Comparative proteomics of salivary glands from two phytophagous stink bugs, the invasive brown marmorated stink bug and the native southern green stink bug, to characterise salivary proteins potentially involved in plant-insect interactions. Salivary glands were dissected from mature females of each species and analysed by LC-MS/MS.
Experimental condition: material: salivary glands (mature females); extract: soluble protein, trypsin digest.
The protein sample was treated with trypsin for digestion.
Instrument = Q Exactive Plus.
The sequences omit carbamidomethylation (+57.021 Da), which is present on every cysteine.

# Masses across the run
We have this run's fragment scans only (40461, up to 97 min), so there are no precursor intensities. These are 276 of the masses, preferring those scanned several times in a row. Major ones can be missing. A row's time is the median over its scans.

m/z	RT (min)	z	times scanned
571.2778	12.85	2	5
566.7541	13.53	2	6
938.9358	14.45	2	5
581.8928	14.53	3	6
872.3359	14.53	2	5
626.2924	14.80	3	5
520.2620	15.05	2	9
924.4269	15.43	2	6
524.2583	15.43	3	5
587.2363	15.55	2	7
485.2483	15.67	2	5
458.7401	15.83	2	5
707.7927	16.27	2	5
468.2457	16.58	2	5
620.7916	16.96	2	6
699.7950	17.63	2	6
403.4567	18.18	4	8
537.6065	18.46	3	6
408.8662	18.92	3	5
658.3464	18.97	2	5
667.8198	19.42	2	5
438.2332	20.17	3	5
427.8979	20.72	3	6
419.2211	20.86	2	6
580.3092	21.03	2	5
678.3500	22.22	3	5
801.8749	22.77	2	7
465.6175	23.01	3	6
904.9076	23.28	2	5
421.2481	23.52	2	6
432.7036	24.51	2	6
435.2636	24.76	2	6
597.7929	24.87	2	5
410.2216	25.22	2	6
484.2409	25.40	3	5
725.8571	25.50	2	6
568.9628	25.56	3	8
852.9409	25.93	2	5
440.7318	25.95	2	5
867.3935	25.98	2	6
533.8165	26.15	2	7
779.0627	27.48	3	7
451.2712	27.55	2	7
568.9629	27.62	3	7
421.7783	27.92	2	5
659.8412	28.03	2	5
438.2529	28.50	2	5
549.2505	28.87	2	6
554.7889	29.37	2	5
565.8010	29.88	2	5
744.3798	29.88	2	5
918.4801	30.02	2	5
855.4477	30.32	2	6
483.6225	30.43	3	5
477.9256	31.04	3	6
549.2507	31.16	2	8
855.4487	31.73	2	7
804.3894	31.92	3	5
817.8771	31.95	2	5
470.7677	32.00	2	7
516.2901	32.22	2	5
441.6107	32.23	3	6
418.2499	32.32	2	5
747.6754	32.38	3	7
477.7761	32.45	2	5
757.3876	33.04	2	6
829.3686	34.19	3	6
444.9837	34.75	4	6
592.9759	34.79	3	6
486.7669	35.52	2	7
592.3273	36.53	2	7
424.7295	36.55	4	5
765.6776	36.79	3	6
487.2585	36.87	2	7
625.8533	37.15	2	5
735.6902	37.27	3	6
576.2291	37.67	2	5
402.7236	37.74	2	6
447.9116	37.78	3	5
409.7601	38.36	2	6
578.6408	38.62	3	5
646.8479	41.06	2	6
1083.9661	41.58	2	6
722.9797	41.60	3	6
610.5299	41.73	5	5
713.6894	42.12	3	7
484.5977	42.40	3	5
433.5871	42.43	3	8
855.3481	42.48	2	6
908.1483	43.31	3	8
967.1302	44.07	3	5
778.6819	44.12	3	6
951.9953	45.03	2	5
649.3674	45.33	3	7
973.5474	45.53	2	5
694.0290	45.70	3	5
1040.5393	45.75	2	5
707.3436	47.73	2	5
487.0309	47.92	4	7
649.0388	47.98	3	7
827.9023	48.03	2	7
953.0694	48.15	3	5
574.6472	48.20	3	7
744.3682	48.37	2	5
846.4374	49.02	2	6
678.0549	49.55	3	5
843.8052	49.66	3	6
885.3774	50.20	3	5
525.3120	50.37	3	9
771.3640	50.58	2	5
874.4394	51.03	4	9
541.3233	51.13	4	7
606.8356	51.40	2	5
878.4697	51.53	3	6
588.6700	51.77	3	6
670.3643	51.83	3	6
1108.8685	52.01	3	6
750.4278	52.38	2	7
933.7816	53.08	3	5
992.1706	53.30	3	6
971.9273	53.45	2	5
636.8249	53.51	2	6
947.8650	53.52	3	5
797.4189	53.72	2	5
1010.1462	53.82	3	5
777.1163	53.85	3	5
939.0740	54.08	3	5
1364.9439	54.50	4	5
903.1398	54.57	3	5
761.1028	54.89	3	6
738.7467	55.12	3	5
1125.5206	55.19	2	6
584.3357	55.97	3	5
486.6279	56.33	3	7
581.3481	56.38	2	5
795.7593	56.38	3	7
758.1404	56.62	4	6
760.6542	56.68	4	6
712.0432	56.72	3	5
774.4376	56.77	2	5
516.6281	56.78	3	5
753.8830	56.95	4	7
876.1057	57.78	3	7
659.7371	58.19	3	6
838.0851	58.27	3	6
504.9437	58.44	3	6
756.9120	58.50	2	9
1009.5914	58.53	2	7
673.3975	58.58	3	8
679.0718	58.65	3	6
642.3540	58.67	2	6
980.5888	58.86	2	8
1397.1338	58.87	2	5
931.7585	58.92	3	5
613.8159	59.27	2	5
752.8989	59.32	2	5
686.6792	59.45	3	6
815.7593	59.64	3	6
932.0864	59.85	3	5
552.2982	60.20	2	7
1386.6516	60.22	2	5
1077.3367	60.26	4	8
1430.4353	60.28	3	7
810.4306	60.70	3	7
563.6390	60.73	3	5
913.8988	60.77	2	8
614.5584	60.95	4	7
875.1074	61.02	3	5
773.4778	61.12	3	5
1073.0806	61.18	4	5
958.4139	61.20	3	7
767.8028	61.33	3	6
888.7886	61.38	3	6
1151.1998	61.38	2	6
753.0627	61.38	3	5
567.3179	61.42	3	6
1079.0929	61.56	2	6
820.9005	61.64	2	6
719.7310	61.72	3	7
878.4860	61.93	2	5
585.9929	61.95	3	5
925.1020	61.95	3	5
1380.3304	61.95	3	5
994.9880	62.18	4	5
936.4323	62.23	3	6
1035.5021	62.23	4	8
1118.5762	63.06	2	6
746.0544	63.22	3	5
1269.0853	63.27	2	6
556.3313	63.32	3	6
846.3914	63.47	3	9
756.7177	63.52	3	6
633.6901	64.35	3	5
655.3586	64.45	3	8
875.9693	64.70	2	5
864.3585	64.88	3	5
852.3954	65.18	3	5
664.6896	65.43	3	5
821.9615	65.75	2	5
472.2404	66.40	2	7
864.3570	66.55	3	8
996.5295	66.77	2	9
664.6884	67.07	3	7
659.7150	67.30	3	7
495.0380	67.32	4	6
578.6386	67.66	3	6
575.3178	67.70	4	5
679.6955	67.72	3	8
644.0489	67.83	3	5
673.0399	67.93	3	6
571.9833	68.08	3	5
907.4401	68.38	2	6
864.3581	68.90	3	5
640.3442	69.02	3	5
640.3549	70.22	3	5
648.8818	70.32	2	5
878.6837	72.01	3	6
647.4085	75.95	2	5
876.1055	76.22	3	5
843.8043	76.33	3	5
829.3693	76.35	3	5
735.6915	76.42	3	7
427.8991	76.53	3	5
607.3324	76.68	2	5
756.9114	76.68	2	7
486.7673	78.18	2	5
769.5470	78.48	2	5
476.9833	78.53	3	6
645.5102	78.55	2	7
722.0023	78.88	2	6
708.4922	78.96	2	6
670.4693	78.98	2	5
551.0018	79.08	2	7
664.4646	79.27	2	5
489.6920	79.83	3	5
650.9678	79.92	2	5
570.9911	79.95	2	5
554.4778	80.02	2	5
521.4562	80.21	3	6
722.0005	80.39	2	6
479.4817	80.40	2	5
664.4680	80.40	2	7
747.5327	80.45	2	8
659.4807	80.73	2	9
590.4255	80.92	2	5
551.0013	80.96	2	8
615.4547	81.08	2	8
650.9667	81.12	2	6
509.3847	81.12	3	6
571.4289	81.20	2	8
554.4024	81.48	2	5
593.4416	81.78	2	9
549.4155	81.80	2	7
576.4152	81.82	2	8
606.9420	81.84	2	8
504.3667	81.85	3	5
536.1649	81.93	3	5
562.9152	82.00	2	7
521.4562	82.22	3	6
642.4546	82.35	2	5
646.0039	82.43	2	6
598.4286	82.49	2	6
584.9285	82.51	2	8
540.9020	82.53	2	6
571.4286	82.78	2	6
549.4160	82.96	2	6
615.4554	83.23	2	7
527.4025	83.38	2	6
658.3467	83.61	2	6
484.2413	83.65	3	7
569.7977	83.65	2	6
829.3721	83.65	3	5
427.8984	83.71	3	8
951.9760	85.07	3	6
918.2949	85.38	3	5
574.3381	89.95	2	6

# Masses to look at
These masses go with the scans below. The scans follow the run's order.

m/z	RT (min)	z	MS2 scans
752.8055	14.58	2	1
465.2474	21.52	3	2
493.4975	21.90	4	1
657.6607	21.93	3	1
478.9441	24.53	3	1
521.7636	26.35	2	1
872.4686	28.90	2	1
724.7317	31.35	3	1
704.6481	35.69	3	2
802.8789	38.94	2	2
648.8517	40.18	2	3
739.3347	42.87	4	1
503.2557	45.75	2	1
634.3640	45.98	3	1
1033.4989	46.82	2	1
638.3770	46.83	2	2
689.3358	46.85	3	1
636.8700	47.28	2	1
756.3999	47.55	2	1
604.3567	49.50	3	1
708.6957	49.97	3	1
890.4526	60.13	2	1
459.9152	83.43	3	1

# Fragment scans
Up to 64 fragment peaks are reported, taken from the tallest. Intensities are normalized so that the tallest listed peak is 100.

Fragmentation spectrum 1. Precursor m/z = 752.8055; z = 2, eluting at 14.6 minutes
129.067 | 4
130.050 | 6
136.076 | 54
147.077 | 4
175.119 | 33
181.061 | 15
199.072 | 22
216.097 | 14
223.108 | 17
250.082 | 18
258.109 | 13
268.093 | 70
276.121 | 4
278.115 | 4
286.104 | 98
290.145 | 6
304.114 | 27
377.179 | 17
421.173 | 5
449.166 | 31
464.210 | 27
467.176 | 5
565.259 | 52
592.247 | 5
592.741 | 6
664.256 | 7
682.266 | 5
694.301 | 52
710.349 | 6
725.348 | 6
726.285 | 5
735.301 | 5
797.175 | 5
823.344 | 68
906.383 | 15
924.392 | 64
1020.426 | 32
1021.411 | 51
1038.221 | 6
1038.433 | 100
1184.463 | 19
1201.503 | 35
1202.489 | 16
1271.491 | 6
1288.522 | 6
Assignments: 175.12 y(1) +R; 290.15 y(2) +D; 377.18 y(3) +S; 464.21 y(4) +S; 565.26 y(5) +T; 694.30 y(6) +E; 823.34 y(7) +E; 924.39 y(8) +T; 1038.43 y(9) +N; 1201.50 y(10) +Y; 1288.52 y(11) +S; 130.05 b(1) +(+42.01)-S; 304.11 b(3) +SS; 467.18 b(4) +Y; 682.27 b(6) +NT; 906.38 y(8)-H2O; 1020.43 y(9)-H2O; 1021.41 y(9)-NH3; 1184.46 y(10)-NH3; 592.25 y(10)-H2O^2; 592.74 y(10)-NH3^2; 199.07 b(2)-H2O; 286.10 b(3)-H2O; 449.17 b(4)-H2O; 664.26 b(6)-H2O; 276.12 a(3); 216.10 NT internal; 278.12 YN internal; 136.08 immonium Y
Peptide: (+42.01)-SSSYNTEETSSDR
Chance of being right: 0.99
Alternatives: nothing close

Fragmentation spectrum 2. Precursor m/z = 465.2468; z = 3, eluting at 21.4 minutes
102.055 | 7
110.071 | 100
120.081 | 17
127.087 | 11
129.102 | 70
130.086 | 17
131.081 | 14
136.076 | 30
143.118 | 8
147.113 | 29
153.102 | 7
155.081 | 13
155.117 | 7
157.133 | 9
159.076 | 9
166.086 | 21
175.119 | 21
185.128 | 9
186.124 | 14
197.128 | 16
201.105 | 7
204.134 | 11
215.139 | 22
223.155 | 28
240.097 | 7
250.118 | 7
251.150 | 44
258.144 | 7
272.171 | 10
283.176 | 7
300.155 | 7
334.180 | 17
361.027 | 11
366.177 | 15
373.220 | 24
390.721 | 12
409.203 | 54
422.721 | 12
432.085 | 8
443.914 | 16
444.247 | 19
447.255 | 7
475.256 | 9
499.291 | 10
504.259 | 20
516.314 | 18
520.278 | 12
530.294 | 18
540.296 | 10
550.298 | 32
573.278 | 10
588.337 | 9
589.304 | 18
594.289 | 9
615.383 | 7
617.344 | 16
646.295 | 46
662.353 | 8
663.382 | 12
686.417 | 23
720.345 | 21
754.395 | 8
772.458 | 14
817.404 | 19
Assignments: 147.11 y(1) +K; 447.26 y(4) +VNS; 594.29 y(5) +M(+15.99); 366.18 y(6)^2 +H; 422.72 y(7)^2 +I; 251.15 b(2) +HL; 550.30 b(5) +ALD; 663.38 b(6) +I; 129.10 y(1)-H2O; 130.09 y(1)-NH3; 166.09 y(3)-NH3^2; 530.29 y(5)-CH4SO; 334.18 y(6)-CH4SO^2; 390.72 y(7)-CH4SO^2; 223.16 a(2); 443.91 prec-CH4SO^3; 300.16 ALD internal; 110.07 immonium H; 444.25 prec-CH4SO^3 isotope
Peptide: HLALDIHM(+15.99)VNSK
Chance of being right: 0.99
Alternatives: nothing close

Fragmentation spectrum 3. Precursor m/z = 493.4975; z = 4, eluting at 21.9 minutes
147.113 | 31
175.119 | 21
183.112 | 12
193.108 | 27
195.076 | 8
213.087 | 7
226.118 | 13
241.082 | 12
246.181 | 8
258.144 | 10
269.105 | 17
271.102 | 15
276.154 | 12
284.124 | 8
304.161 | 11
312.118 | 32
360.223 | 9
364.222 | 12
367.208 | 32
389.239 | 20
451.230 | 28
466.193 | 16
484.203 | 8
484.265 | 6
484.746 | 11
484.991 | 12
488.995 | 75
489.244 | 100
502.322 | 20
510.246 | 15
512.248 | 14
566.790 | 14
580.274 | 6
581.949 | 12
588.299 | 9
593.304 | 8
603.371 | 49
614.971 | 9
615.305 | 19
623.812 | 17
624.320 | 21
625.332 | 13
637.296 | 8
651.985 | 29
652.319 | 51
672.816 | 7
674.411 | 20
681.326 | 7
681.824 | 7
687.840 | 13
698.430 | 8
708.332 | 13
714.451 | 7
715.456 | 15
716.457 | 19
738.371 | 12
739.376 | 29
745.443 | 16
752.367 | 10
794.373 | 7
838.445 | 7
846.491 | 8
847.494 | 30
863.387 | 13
Assignments: 175.12 y(1) +R; 304.16 y(2) +E; 451.23 y(3) +F; 226.12 y(3)^2; 580.27 y(4) +E; 637.30 y(5) +G; 863.39 y(7) +PE; 510.25 y(8)^2 +R; 566.79 y(9)^2 +L; 623.81 y(10)^2 +N; 681.33 y(11)^2 +D; 794.37 y(13)^2 +PE; 581.95 y(14)^3 +R; 614.97 y(15)^3 +V; 672.82 y(11)-NH3^2; 367.21 b(3)-NH3; 593.30 b(5)-NH3; 708.33 b(6)-NH3; 687.84 b(12)-NH3^2; 752.37 b(13)-NH3^2; 489.00 prec-H2O^4; 489.24 prec-NH3^4; 284.12 PEG internal; 615.31 y(15)^3 isotope; 681.82 y(11)^2 isotope
Peptide: QVRPEDNLRPEGEFER
Chance of being right: 0.99
Alternatives: nothing close

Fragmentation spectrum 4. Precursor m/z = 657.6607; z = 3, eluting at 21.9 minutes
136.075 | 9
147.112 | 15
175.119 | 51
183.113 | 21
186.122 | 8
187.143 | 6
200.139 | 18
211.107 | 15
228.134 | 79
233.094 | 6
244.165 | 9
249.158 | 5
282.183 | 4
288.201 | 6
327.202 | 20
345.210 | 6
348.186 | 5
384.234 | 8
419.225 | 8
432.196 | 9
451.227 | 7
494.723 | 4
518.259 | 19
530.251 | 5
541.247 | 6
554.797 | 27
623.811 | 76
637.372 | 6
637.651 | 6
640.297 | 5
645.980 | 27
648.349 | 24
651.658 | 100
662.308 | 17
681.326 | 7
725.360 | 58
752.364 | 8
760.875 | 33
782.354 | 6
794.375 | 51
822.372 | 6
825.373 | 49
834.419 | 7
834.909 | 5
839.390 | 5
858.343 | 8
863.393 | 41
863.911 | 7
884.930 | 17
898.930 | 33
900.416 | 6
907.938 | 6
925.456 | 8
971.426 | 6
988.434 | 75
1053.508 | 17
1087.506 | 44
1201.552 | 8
Same neutral mass as scan 3, at another charge and at about the same time. Shared peaks include scan 3's y(1), y(3), y(7), y(10)^2, y(11)^2 and y(13)^2.
Assignments: 175.12 y(1) +R; 451.23 y(3) +FE; 863.39 y(7); 432.20 y(7)^2; 623.81 y(10)^2 +NLR; 681.33 y(11)^2 +D; 794.38 y(13)^2 +PE; 228.13 b(2) +QV; 384.23 b(3) +R; 725.36 b(6) +PED; 839.39 b(7) +N; 554.80 b(9)^2 +LR; 760.88 b(13)^2; 834.42 b(14)^2 +F; 898.93 b(15)^2 +E; 863.91 y(14)-NH3^2; 211.11 b(2)-NH3; 822.37 b(7)-NH3; 752.36 b(13)-NH3^2; 200.14 a(2); 651.66 prec-H2O^3
Peptide: QVRPEDNLRPEGEFER
Chance of being right: 0.99
Alternatives: nothing close
Likely co-fragmented peptide: INVYYNEASGGK, 2+, precursor 657.82. Ions: 147.11 y(1); 327.20 b(3); 348.19 y(4); 419.23 y(5); 662.31 y(7); 825.37 y(8); 988.43 y(9); 1087.51 y(10); 1201.55 y(11)

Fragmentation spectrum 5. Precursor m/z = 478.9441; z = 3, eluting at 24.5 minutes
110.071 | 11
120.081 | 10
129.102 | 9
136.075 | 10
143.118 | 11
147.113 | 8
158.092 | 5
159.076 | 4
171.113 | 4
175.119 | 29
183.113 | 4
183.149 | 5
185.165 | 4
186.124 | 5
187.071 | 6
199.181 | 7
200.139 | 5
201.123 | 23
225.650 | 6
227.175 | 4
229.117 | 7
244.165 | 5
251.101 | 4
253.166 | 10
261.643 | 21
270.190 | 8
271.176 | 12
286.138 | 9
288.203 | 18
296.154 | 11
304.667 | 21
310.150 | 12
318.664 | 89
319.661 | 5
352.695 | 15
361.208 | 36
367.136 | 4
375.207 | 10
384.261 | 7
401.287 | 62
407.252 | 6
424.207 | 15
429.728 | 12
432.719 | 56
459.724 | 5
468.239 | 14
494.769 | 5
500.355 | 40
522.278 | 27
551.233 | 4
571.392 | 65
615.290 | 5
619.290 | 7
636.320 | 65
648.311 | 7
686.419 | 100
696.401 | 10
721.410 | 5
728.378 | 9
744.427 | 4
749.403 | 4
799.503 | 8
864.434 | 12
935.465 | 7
Assignments: 175.12 y(1) +R; 288.20 y(2) +I; 401.29 y(3) +I; 500.36 y(4) +V; 571.39 y(5) +A; 686.42 y(6) +D; 799.50 y(7) +I; 270.19 b(2) +LR; 407.25 b(3) +H; 522.28 b(4) +D; 261.64 b(4)^2; 636.32 b(5) +N; 318.66 b(5)^2; 749.40 b(6) +I; 375.21 b(6)^2; 864.43 b(7) +D; 432.72 b(7)^2; 935.47 b(8) +A; 468.24 b(8)^2; 158.09 y(1)-NH3; 271.18 y(2)-NH3; 384.26 y(3)-NH3; 253.17 b(2)-NH3; 619.29 b(5)-NH3; 310.15 b(5)-NH3^2; 424.21 b(7)-NH3^2; 459.72 b(8)-NH3^2; 721.41 a(6); 143.12 AV-CO internal; 159.08 DA-CO internal; 171.11 AV internal; 187.07 DA internal; 199.18 II-CO internal; 201.12 ID-CO internal; 227.18 II internal; 229.12 ID internal; 286.14 DAV internal; 367.14 HDN internal; 110.07 immonium H
Peptide: LRHDNIDAVIIR
Chance of being right: 0.99
Alternatives: nothing close

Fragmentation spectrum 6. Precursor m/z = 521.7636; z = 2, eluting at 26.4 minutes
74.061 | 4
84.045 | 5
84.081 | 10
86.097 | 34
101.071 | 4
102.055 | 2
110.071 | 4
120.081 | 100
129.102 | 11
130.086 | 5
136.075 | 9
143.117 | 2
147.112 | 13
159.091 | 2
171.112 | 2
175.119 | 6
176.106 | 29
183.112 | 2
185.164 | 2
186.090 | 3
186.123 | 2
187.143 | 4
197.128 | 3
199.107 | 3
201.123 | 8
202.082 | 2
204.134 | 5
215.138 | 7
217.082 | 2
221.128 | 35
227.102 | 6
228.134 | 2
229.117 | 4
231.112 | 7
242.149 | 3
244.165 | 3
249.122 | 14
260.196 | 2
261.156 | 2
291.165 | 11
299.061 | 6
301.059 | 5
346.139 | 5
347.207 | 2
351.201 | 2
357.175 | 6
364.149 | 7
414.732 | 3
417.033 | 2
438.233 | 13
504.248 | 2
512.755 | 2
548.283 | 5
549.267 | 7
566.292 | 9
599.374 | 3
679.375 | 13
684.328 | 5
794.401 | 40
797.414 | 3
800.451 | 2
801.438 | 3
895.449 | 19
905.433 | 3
Assignments: 147.11 y(1) +K; 204.13 y(2) +G; 291.17 y(3) +S; 438.23 y(4) +F; 566.29 y(5) +Q; 679.38 y(6) +I; 794.40 y(7) +D; 895.45 y(8) +T; 249.12 b(2) +FT; 364.15 b(3) +D; 129.10 y(1)-H2O; 130.09 y(1)-NH3; 186.12 y(2)-H2O; 548.28 y(5)-H2O; 549.27 y(5)-NH3; 231.11 b(2)-H2O; 346.14 b(3)-H2O; 221.13 a(2); 512.76 prec-H2O^2; 201.12 DI-CO internal; 217.08 TD internal; 229.12 DI internal; 242.15 IQ internal; 357.18 DIQ internal; 74.06 immonium T; 84.05 immonium Q-NH3; 84.08 immonium K-NH3; 86.10 immonium L/I; 101.07 immonium Q; 120.08 immonium F
Peptide: FTDIQFSGK
Chance of being right: 0.99
Alternatives: nothing close

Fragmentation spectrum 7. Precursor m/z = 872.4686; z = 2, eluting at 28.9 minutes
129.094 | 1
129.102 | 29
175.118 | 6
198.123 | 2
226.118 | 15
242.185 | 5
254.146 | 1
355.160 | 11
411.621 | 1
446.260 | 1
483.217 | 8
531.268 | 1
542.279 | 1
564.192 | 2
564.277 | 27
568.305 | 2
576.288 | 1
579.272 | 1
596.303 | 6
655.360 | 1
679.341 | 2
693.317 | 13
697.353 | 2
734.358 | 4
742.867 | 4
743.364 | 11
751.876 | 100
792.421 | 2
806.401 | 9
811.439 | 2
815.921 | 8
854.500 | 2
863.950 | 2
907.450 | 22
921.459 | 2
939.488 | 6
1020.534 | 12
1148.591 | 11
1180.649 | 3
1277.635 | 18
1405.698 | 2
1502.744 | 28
Assignments: 175.12 y(1) +R; 564.28 y(4) +PYE; 693.32 y(5) +E; 806.40 y(6) +L; 907.45 y(7) +T; 1020.53 y(8) +L; 1148.59 y(9) +Q; 1277.64 y(10) +E; 1405.70 y(11) +Q; 1502.74 y(12) +P; 751.88 y(12)^2; 815.92 y(13)^2 +K; 242.19 b(2) +LK; 1180.65 b(10); 742.87 y(12)-H2O^2; 743.36 y(12)-NH3^2; 863.95 prec-NH3^2; 198.12 PQ-CO internal; 226.12 PQ internal; 355.16 PQE internal; 483.22 PQEQ internal; 596.30 PQEQL internal; 697.35 PQEQLT internal
Peptide: LKPQEQLTLEPYER
Chance of being right: 0.99
Alternatives: nothing close

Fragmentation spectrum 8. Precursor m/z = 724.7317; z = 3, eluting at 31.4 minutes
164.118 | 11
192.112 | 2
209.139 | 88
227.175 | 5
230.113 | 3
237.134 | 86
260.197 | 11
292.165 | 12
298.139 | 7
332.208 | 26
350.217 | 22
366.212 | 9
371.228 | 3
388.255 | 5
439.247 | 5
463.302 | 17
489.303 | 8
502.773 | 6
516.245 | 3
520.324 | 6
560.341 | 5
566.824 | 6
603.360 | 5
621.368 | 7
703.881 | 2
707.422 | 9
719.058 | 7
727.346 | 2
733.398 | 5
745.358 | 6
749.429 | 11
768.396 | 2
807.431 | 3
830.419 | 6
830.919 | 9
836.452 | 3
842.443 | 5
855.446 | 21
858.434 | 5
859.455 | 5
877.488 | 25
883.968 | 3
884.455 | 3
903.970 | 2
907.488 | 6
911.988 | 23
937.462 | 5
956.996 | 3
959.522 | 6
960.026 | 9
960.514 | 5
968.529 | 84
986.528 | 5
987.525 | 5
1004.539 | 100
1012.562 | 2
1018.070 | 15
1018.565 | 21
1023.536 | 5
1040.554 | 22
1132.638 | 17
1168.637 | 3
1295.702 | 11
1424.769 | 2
Assignments: 260.20 y(2) +IK; 388.26 y(3) +Q; 489.30 y(4) +T; 560.34 y(5) +A; 836.45 y(7) +EF; 907.49 y(8) +A; 1004.54 y(9) +P; 502.77 y(9)^2; 1132.64 y(10) +K; 566.82 y(10)^2; 1295.70 y(11) +Y; 855.45 y(15)^2; 911.99 y(16)^2 +L; 968.53 y(17)^2 +I; 1018.07 y(18)^2 +V; 237.13 b(2) +HV; 350.22 b(3) +I; 463.30 b(4) +L; 520.32 b(5) +G; 621.37 b(6) +T; 749.43 b(7) +Q; 877.49 b(8) +Q; 439.25 b(8)^2; 1040.55 b(9) +Y; 1168.64 b(10) +K; 733.40 b(13)^2 +PAE; 842.44 b(15)^2 +FA; 957.00 b(17)^2 +TQ; 371.23 y(3)-NH3; 986.53 y(9)-H2O; 959.52 y(17)-H2O^2; 960.03 y(17)-NH3^2; 332.21 b(3)-H2O; 603.36 b(6)-H2O; 366.21 b(7)-H2O^2; 1023.54 b(9)-NH3; 883.97 b(16)-H2O^2; 884.46 b(16)-NH3^2; 209.14 a(2); 1012.56 a(9); 719.06 prec-NH3^3; 227.18 IL internal; 230.11 TQ internal; 292.17 YK internal; 298.14 PAE internal; 516.25 PAEFA internal; 987.53 y(9)-H2O isotope; 1018.57 y(18)^2 isotope
Peptide: HVILGTQQYKPAEFATQIK
Chance of being right: 0.99
Alternatives: nothing close

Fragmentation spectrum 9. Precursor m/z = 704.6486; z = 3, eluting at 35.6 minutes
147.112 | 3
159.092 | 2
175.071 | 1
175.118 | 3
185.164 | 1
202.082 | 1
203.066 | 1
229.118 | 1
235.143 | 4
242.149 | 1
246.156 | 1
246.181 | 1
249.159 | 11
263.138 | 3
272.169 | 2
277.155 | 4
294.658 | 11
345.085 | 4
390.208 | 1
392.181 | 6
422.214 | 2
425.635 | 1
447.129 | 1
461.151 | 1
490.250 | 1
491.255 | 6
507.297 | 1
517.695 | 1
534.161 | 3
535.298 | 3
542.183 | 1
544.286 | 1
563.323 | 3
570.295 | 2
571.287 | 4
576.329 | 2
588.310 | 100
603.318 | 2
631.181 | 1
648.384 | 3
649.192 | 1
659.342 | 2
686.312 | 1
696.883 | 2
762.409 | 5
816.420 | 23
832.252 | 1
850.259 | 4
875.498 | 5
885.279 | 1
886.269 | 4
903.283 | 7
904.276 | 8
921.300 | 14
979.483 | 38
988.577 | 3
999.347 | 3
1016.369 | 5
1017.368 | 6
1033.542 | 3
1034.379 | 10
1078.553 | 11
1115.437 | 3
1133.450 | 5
Assignments: none
Peptide: no peptide assigned

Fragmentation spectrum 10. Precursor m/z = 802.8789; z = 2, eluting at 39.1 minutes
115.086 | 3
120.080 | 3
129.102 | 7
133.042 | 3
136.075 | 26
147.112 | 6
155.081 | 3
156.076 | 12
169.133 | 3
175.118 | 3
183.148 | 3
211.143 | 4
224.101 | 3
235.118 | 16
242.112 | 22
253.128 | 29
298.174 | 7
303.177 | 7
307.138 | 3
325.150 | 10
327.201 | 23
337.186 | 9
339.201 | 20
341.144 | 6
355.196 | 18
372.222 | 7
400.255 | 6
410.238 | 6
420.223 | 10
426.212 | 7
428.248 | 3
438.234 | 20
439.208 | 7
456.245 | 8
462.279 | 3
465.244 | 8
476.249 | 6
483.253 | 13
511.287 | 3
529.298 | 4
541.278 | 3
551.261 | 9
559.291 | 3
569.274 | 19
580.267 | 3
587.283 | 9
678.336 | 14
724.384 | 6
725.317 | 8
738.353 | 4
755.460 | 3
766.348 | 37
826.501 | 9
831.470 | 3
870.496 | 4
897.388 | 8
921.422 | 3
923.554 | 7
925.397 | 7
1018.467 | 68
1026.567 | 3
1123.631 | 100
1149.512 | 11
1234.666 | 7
Assignments: none
Peptide: unknown

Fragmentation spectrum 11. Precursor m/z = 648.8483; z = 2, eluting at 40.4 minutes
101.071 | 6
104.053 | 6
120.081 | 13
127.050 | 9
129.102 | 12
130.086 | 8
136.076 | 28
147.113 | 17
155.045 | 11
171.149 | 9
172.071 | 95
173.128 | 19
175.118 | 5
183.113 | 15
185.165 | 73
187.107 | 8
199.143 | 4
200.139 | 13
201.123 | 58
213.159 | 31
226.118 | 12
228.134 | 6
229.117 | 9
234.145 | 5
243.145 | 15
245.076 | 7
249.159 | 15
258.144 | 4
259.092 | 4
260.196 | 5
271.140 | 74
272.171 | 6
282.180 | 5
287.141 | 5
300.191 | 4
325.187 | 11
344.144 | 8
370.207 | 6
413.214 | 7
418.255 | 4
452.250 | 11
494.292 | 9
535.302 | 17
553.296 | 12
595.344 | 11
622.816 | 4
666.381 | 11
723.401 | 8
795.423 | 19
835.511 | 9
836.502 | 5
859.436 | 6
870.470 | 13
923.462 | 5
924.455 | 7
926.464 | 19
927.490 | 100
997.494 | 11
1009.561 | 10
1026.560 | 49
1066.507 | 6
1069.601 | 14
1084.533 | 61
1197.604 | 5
Assignments: 147.11 y(1) +K; 452.25 y(4) +GTF; 553.30 y(5) +T; 666.38 y(6) +L; 795.42 y(7) +E; 926.46 y(8) +M; 997.49 y(9) +A; 1084.53 y(10) +S; 213.16 b(2) +VL; 300.19 b(3) +S; 129.10 y(1)-H2O; 130.09 y(1)-NH3; 282.18 b(3)-H2O; 185.17 a(2); 104.05 immonium M; 120.08 immonium F
Peptide: VLSAMELTGTFK
Chance of being right: 0.99
Alternatives: nothing close

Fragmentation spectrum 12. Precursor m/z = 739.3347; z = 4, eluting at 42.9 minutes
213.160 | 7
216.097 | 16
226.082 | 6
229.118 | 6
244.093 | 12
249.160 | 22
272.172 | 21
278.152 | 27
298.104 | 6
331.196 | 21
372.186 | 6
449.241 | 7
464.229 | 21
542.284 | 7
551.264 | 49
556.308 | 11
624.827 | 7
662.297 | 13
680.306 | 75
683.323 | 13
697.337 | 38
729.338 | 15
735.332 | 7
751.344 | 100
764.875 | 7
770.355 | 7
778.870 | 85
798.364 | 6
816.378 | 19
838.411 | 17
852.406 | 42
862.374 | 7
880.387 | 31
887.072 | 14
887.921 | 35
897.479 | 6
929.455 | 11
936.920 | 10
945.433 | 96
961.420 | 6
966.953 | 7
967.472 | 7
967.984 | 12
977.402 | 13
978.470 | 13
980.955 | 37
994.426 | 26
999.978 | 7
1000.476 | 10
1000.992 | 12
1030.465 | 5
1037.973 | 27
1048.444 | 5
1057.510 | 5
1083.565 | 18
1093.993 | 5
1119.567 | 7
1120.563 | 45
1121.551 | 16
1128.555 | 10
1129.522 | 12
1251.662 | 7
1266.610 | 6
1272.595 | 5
Assignments: 278.15 y(2) +MK; 464.23 y(3) +W; 551.26 y(4) +S; 680.31 y(5) +E; 751.34 y(6) +A; 880.39 y(7) +E; 994.43 y(8) +N; 372.19 b(3) +KQD; 729.34 b(6) +LED; 816.38 b(7) +S; 929.46 b(8) +L; 1057.51 b(9) +Q; 1128.56 b(10) +A; 697.34 b(12)^2 +HQ; 778.87 b(13)^2 +Y; 852.41 b(14)^2 +F; 887.92 b(15)^2 +A; 945.43 b(16)^2 +D; 980.96 b(17)^2 +A; 1037.97 b(18)^2 +N; 735.33 b(19)^3 +E; 662.30 y(5)-H2O; 862.37 y(7)-H2O; 977.40 y(8)-NH3; 1048.44 y(9)-NH3; 798.36 b(7)-H2O; 770.36 b(13)-NH3^2; 936.92 b(16)-NH3^2; 1093.99 b(19)-NH3^2; 216.10 QD-CO internal; 229.12 DL internal; 244.09 QD internal
Peptide: KQDLEDSLQAHQYFADANEAESWMK
Chance of being right: 0.99
Alternatives: nothing close

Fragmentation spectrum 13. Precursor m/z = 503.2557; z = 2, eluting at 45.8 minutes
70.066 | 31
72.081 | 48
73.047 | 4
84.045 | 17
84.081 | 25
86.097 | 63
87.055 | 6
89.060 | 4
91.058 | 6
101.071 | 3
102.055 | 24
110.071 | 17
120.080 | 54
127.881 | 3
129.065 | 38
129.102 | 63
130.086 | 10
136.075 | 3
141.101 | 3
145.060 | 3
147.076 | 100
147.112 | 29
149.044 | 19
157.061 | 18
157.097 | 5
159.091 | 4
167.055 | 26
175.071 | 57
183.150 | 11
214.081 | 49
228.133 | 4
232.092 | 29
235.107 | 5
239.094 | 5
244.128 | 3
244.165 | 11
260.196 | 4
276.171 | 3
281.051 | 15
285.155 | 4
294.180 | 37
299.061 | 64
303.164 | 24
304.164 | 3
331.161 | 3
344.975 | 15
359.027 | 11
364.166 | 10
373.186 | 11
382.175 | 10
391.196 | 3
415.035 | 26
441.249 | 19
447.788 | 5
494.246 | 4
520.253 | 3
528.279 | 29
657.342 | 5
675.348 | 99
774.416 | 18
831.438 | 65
Assignments: 147.11 y(1) +K; 294.18 y(2) +F; 441.25 y(3) +F; 528.28 y(4) +S; 675.35 y(5) +F; 774.42 y(6) +V; 831.44 y(7) +G; 175.07 b(2) +SS; 232.09 b(3) +G; 331.16 b(4) +V; 129.10 y(1)-H2O; 130.09 y(1)-NH3; 276.17 y(2)-H2O; 657.34 y(5)-H2O; 157.06 b(2)-H2O; 214.08 b(3)-H2O; 147.08 a(2); 303.16 a(4); 494.25 prec-H2O^2; 145.06 SG internal; 157.10 GV internal; 235.11 FS internal; 244.13 SGV internal; 304.16 GVF internal; 364.17 FSF-H2O internal; 382.18 FSF internal; 391.20 SGVF internal; 72.08 immonium V; 84.08 immonium K-NH3; 120.08 immonium F
Peptide: SSGVFSFFK
Chance of being right: 0.99
Alternatives: nothing close

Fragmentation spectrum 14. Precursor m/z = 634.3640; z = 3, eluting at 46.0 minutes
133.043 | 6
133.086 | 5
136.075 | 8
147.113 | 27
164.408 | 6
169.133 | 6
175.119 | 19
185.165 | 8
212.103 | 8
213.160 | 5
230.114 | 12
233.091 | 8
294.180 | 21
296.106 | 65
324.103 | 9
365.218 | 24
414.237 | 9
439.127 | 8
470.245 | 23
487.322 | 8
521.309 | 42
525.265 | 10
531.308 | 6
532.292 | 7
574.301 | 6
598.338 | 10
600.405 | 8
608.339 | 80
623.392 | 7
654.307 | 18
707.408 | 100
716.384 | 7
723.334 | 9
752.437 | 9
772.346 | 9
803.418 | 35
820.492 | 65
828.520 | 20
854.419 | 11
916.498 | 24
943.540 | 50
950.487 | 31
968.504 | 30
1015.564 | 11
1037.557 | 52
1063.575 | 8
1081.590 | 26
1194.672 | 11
Assignments: 147.11 y(1) +K; 294.18 y(2) +F; 365.22 y(3) +A; 521.31 y(5) +GV; 608.34 y(6) +S; 707.41 y(7) +V; 820.49 y(8) +L; 623.39 b(7); 752.44 b(8) +E; 968.50 b(10) +ES; 1081.59 b(11) +L; 1194.67 b(12) +L; 950.49 b(10)-H2O; 1063.58 b(11)-H2O; 532.29 b(11)-H2O^2; 185.17 LV-CO internal; 212.10 PGG internal; 213.16 LV internal; 525.27 PGGALE internal
Peptide: KVPGGALEESLLVSGVAFK
Chance of being right: 0.99
Alternatives: nothing close

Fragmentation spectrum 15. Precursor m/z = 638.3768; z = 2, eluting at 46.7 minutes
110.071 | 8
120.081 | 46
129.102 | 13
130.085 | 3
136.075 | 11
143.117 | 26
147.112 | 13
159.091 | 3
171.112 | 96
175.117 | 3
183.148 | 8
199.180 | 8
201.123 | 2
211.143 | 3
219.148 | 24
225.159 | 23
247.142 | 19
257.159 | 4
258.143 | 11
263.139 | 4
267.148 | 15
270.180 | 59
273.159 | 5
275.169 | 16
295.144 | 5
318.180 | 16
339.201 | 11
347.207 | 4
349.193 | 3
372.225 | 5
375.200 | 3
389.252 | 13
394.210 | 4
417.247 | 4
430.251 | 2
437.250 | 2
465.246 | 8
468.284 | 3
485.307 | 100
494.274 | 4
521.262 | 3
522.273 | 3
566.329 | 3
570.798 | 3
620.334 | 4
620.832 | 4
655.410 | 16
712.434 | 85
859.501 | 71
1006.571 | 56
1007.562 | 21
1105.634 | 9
Assignments: 147.11 y(1) +K; 275.17 y(2) +Q; 485.31 y(4) +PI; 655.41 y(6) +GL; 712.43 y(7) +G; 859.50 y(8) +F; 430.25 y(8)^2; 1006.57 y(9) +F; 1105.63 y(10) +V; 171.11 b(2) +VA; 270.18 b(3) +V; 417.25 b(4) +F; 129.10 y(1)-H2O; 130.09 y(1)-NH3; 257.16 y(2)-H2O; 258.14 y(2)-NH3; 468.28 y(4)-NH3; 143.12 a(2); 389.25 a(4); 183.15 LP-CO internal; 211.14 LP internal; 219.15 VF-CO internal; 247.14 VF internal; 267.15 FF-CO internal; 295.14 FF internal; 318.18 AVF internal; 339.20 PIQ internal; 375.20 FGGL internal; 394.21 VFF internal; 465.25 AVFF internal; 120.08 immonium F
Peptide: VAVFFGGLPIQK
Chance of being right: 0.99
Alternatives: nothing close

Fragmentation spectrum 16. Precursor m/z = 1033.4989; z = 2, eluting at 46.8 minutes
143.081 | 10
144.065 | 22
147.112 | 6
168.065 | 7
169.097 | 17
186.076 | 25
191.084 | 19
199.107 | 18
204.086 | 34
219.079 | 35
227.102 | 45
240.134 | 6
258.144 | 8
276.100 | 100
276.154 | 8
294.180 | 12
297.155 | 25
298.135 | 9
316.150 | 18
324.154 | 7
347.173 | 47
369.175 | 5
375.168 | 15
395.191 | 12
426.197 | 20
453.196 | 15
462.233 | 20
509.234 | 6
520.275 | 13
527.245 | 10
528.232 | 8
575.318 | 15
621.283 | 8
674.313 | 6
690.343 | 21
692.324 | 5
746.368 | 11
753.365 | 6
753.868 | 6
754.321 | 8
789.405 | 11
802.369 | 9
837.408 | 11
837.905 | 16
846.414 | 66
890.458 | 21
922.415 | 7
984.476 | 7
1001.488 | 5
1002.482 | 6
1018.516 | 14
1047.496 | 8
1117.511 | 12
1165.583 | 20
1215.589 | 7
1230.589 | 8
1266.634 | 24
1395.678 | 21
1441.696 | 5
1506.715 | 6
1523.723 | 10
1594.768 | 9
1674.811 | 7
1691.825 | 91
Assignments: 147.11 y(1) +K; 276.15 y(2) +E; 462.23 y(3) +W; 575.32 y(4) +L; 690.34 y(5) +D; 789.41 y(6) +V; 890.46 y(7) +T; 1018.52 y(8) +Q; 1165.58 y(9) +F; 1266.63 y(10) +T; 1395.68 y(11) +E; 1523.72 y(12) +Q; 1594.77 y(13) +A; 1691.83 y(14) +P; 846.41 y(14)^2; 219.08 b(2) +SM; 276.10 b(3) +G; 375.17 b(4) +V; 258.14 y(2)-H2O; 1001.49 y(8)-NH3; 1506.72 y(12)-NH3; 753.37 y(12)-H2O^2; 837.41 y(14)-H2O^2; 837.91 y(14)-NH3^2; 191.08 a(2); 347.17 a(4); 169.10 PA internal; 297.16 PAQ internal; 316.15 TVD internal; 426.20 PAQE internal; 527.25 PAQET internal; 674.31 PAQETF internal; 753.87 y(12)-H2O^2 isotope
Peptide: SMGVPAQETFQTVDLWEK
Chance of being right: 0.99
Alternatives: nothing close

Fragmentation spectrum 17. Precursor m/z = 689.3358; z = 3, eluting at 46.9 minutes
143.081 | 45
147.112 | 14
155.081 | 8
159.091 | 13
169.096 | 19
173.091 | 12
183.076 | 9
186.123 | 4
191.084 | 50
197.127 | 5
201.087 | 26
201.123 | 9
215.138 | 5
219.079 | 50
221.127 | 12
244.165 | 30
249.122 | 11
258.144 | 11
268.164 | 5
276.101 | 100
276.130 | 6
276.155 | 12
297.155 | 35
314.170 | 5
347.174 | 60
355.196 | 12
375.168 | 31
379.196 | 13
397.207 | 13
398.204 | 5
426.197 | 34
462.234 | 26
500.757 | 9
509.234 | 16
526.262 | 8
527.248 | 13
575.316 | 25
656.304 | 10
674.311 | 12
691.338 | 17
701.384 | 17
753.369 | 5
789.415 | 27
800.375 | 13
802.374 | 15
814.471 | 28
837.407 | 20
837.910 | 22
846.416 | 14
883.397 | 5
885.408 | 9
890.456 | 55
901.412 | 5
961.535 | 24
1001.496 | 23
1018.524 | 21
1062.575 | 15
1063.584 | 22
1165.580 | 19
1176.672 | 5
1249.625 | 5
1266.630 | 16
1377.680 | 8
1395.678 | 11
The same neutral mass as scan 16, in a different charge state and at about the same time. Recurring here: scan 16's y(4), y(6), y(7), y(8), y(9), y(10), y(11) and y(14)^2.
Assignments: 147.11 y(1) +K; 276.16 y(2) +E; 462.23 y(3) +W; 575.32 y(4) +L; 789.42 y(6) +VD; 890.46 y(7) +T; 1018.52 y(8) +Q; 1165.58 y(9) +F; 1266.63 y(10) +T; 1395.68 y(11) +E; 846.42 y(14)^2 +PAQ; 219.08 b(2) +SM; 276.10 b(3) +G; 375.17 b(4) +V; 901.41 b(9); 258.14 y(2)-H2O; 1001.50 y(8)-NH3; 500.76 y(8)-H2O^2; 1377.68 y(11)-H2O; 753.37 y(12)-H2O^2; 837.41 y(14)-H2O^2; 837.91 y(14)-NH3^2; 883.40 b(9)-H2O; 191.08 a(2); 347.17 a(4); 169.10 PA internal; 197.13 VP internal; 201.12 TV internal; 221.13 TF-CO internal; 249.12 TF internal; 268.16 VPA internal; 297.16 PAQ internal; 426.20 PAQE internal; 527.25 PAQET internal; 674.31 PAQETF internal; 159.09 immonium W
Peptide: SMGVPAQETFQTVDLWEK
Chance of being right: 0.99
Alternatives: nothing close

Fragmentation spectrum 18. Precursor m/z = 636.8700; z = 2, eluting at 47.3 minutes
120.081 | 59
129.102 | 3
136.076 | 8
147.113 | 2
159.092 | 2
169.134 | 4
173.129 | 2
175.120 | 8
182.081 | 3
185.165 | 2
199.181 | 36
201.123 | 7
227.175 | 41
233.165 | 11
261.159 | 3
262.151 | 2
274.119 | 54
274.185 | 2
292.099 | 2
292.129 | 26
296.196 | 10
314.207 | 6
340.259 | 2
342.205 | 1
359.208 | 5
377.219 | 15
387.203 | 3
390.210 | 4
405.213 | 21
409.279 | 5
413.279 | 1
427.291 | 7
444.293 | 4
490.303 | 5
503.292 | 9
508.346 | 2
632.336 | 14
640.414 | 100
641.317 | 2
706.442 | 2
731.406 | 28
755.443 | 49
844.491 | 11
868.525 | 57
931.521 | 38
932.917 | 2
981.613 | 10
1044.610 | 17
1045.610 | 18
Assignments: 175.12 y(1) +R; 274.19 y(2) +V; 444.29 y(4) +GI; 640.41 y(6) +PV; 755.44 y(7) +D; 868.53 y(8) +I; 981.61 y(9) +I; 292.13 b(3) +GSF; 405.21 b(4) +I; 274.12 b(3)-H2O; 387.20 b(4)-H2O; 377.22 a(4); 233.17 FI-CO internal; 261.16 FI internal; 342.21 IID internal; 120.08 immonium F
Peptide: GSFIIDPVGIVR
Chance of being right: 0.99
Alternatives: nothing close
Likely co-fragmented peptide: LLISLVELQSR, 2+, precursor 635.89. Ions: 227.18 b(2); 262.15 y(2); 340.26 b(3); 390.21 y(3); 427.29 b(4); 503.29 y(4); 632.34 y(5); 731.41 y(6); 844.49 y(7); 931.52 y(8); 1044.61 y(9)

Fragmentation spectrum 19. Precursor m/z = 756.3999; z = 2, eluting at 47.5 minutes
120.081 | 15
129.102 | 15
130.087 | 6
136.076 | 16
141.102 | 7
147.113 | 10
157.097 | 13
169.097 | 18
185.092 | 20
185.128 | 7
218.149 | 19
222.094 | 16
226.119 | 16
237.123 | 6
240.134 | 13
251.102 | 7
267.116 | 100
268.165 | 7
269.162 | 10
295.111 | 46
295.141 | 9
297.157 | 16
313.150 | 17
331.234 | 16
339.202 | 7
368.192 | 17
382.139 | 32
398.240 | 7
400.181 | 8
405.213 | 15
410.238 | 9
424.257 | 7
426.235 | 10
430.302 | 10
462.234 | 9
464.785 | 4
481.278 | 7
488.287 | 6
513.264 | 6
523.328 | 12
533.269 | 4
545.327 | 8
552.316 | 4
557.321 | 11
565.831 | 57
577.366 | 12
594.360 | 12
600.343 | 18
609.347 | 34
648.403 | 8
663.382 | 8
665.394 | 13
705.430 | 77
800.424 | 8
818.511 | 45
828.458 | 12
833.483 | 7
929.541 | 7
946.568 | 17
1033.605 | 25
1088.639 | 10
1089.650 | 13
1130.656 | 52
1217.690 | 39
Assignments: 147.11 y(1) +K; 218.15 y(2) +A; 331.23 y(3) +L; 430.30 y(4) +V; 577.37 y(5) +F; 648.40 y(6) +A; 705.43 y(7) +G; 818.51 y(8) +I; 946.57 y(9) +Q; 1033.61 y(10) +S; 1130.66 y(11) +P; 565.83 y(11)^2; 1217.69 y(12) +S; 609.35 y(12)^2; 295.11 b(2) +MY; 382.14 b(3) +S; 129.10 y(1)-H2O; 130.09 y(1)-NH3; 929.54 y(9)-NH3; 557.32 y(11)-NH3^2; 600.34 y(12)-H2O^2; 267.12 a(2); 157.10 SP-CO internal; 185.09 SP internal; 185.13 LA internal; 251.10 YS internal; 295.14 PSQ-H2O internal; 313.15 PSQ internal; 400.18 SPSQ internal; 426.24 PSQI internal; 120.08 immonium F; 136.08 immonium Y
Peptide: MYSPSQIGAFVLAK
Chance of being right: 0.99
Alternatives: nothing close

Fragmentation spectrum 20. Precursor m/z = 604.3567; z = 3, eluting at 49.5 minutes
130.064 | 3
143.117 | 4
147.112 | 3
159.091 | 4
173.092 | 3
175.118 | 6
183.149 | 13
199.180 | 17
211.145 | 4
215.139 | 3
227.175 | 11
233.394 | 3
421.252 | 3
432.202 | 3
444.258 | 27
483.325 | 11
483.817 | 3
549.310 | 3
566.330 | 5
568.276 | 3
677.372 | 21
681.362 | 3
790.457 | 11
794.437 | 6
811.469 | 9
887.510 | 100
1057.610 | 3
Assignments: 175.12 y(1) +R; 421.25 y(3) +VF; 549.31 y(4) +Q; 677.37 y(5) +Q; 790.46 y(6) +L; 887.51 y(7) +P; 444.26 y(7)^2; 1057.61 y(9) +GI; 227.18 b(2) +LI; 811.47 b(8); 794.44 b(8)-NH3; 199.18 a(2); 183.15 IP-CO internal; 211.15 IP internal; 215.14 LT internal; 566.33 PLQQV internal
Peptide: LILTNAQGIPLQQVFR
Chance of being right: 0.99
Alternatives: nothing close

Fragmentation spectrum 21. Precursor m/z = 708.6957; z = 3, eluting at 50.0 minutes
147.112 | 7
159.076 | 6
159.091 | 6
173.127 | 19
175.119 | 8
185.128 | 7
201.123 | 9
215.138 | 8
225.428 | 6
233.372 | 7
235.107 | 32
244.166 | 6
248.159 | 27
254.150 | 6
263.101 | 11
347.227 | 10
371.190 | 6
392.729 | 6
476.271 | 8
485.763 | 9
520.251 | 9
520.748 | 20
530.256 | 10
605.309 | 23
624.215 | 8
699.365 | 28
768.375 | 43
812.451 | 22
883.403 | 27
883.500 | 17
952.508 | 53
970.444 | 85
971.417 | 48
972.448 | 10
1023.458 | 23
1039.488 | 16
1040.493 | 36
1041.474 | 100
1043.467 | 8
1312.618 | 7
Assignments: 147.11 y(1) +K; 248.16 y(2) +T; 347.23 y(3) +V; 476.27 y(4) +E; 605.31 y(5) +E; 768.38 y(6) +Y; 883.40 y(7) +D; 970.44 y(8) +S; 1041.47 y(9) +A; 1312.62 y(12) +ASI; 699.37 b(6); 812.45 b(7) +L; 883.50 b(8) +A; 485.76 b(9)^2 +S; 1023.46 y(9)-H2O; 952.51 b(9)-H2O; 159.08 AS internal; 173.13 SI-CO internal; 185.13 LA internal; 201.12 SI internal; 371.19 LEQ internal
Peptide: AKLEQELASIASDYEEVTK
Chance of being right: 0.99
Alternatives: nothing close

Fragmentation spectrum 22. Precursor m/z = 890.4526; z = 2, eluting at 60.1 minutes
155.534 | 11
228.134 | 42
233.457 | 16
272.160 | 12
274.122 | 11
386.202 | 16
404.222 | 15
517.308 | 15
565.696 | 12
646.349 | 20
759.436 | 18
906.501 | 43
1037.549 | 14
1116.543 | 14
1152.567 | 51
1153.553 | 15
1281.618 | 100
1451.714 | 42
Assignments: 404.22 y(3) +TQR; 517.31 y(4) +L; 646.35 y(5) +E; 759.44 y(6) +L; 906.50 y(7) +F; 1037.55 y(8) +M; 1152.57 y(9) +D; 1281.62 y(10) +E; 1451.71 y(12) +GI; 228.13 b(2) +LN; 386.20 b(4) +TG; 1116.54 b(10)-H2O; 272.16 TGI internal
Peptide: LNTGIEDMFLELTQR
Chance of being right: 0.99
Alternatives: nothing close

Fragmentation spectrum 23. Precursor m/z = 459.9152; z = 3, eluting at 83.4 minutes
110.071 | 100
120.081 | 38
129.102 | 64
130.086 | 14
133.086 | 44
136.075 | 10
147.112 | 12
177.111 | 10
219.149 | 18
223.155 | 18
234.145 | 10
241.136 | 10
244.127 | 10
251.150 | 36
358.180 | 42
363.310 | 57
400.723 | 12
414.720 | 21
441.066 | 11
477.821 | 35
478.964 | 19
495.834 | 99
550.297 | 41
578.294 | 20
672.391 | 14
Relative to scan 2, this peptide measures about 15.99 Da lighter. Recurring here: that scan's b(2), b(5) and y(1). Moved by the same mass, divided by the ion's charge: scan 2's y(5) to 578.29, y(6)^2 to 358.18, y(7)^2 to 414.72.
Assignments: 147.11 y(1) +K; 234.15 y(2) +S; 578.29 y(5) +MVN; 358.18 y(6)^2 +H; 414.72 y(7)^2 +I; 251.15 b(2) +HL; 550.30 b(5) +ALD; 400.72 b(7)^2 +IH; 129.10 y(1)-H2O; 130.09 y(1)-NH3; 223.16 a(2); 110.07 immonium H
Peptide: HLALDIHMVNSK
Chance of being right: 0.99
Alternatives: nothing close

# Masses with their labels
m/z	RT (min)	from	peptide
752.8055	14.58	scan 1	(+42.01)-SSSYNTEETSSDR
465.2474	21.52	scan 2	HLALDIHM(+15.99)VNSK
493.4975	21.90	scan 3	QVRPEDNLRPEGEFER
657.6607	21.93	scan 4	QVRPEDNLRPEGEFER
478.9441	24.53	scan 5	LRHDNIDAVIIR
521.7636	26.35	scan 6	FTDIQFSGK
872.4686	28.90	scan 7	LKPQEQLTLEPYER
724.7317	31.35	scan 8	HVILGTQQYKPAEFATQIK
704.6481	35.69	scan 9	no label
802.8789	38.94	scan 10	no label
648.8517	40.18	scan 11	VLSAMELTGTFK
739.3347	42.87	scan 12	KQDLEDSLQAHQYFADANEAESWMK
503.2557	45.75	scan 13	SSGVFSFFK
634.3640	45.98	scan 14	KVPGGALEESLLVSGVAFK
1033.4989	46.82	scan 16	SMGVPAQETFQTVDLWEK
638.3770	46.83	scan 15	VAVFFGGLPIQK
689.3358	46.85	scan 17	SMGVPAQETFQTVDLWEK
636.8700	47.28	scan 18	GSFIIDPVGIVR
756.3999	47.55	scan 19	MYSPSQIGAFVLAK
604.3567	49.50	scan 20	LILTNAQGIPLQQVFR
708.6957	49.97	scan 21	AKLEQELASIASDYEEVTK
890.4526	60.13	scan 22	LNTGIEDMFLELTQR
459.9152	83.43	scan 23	HLALDIHMVNSK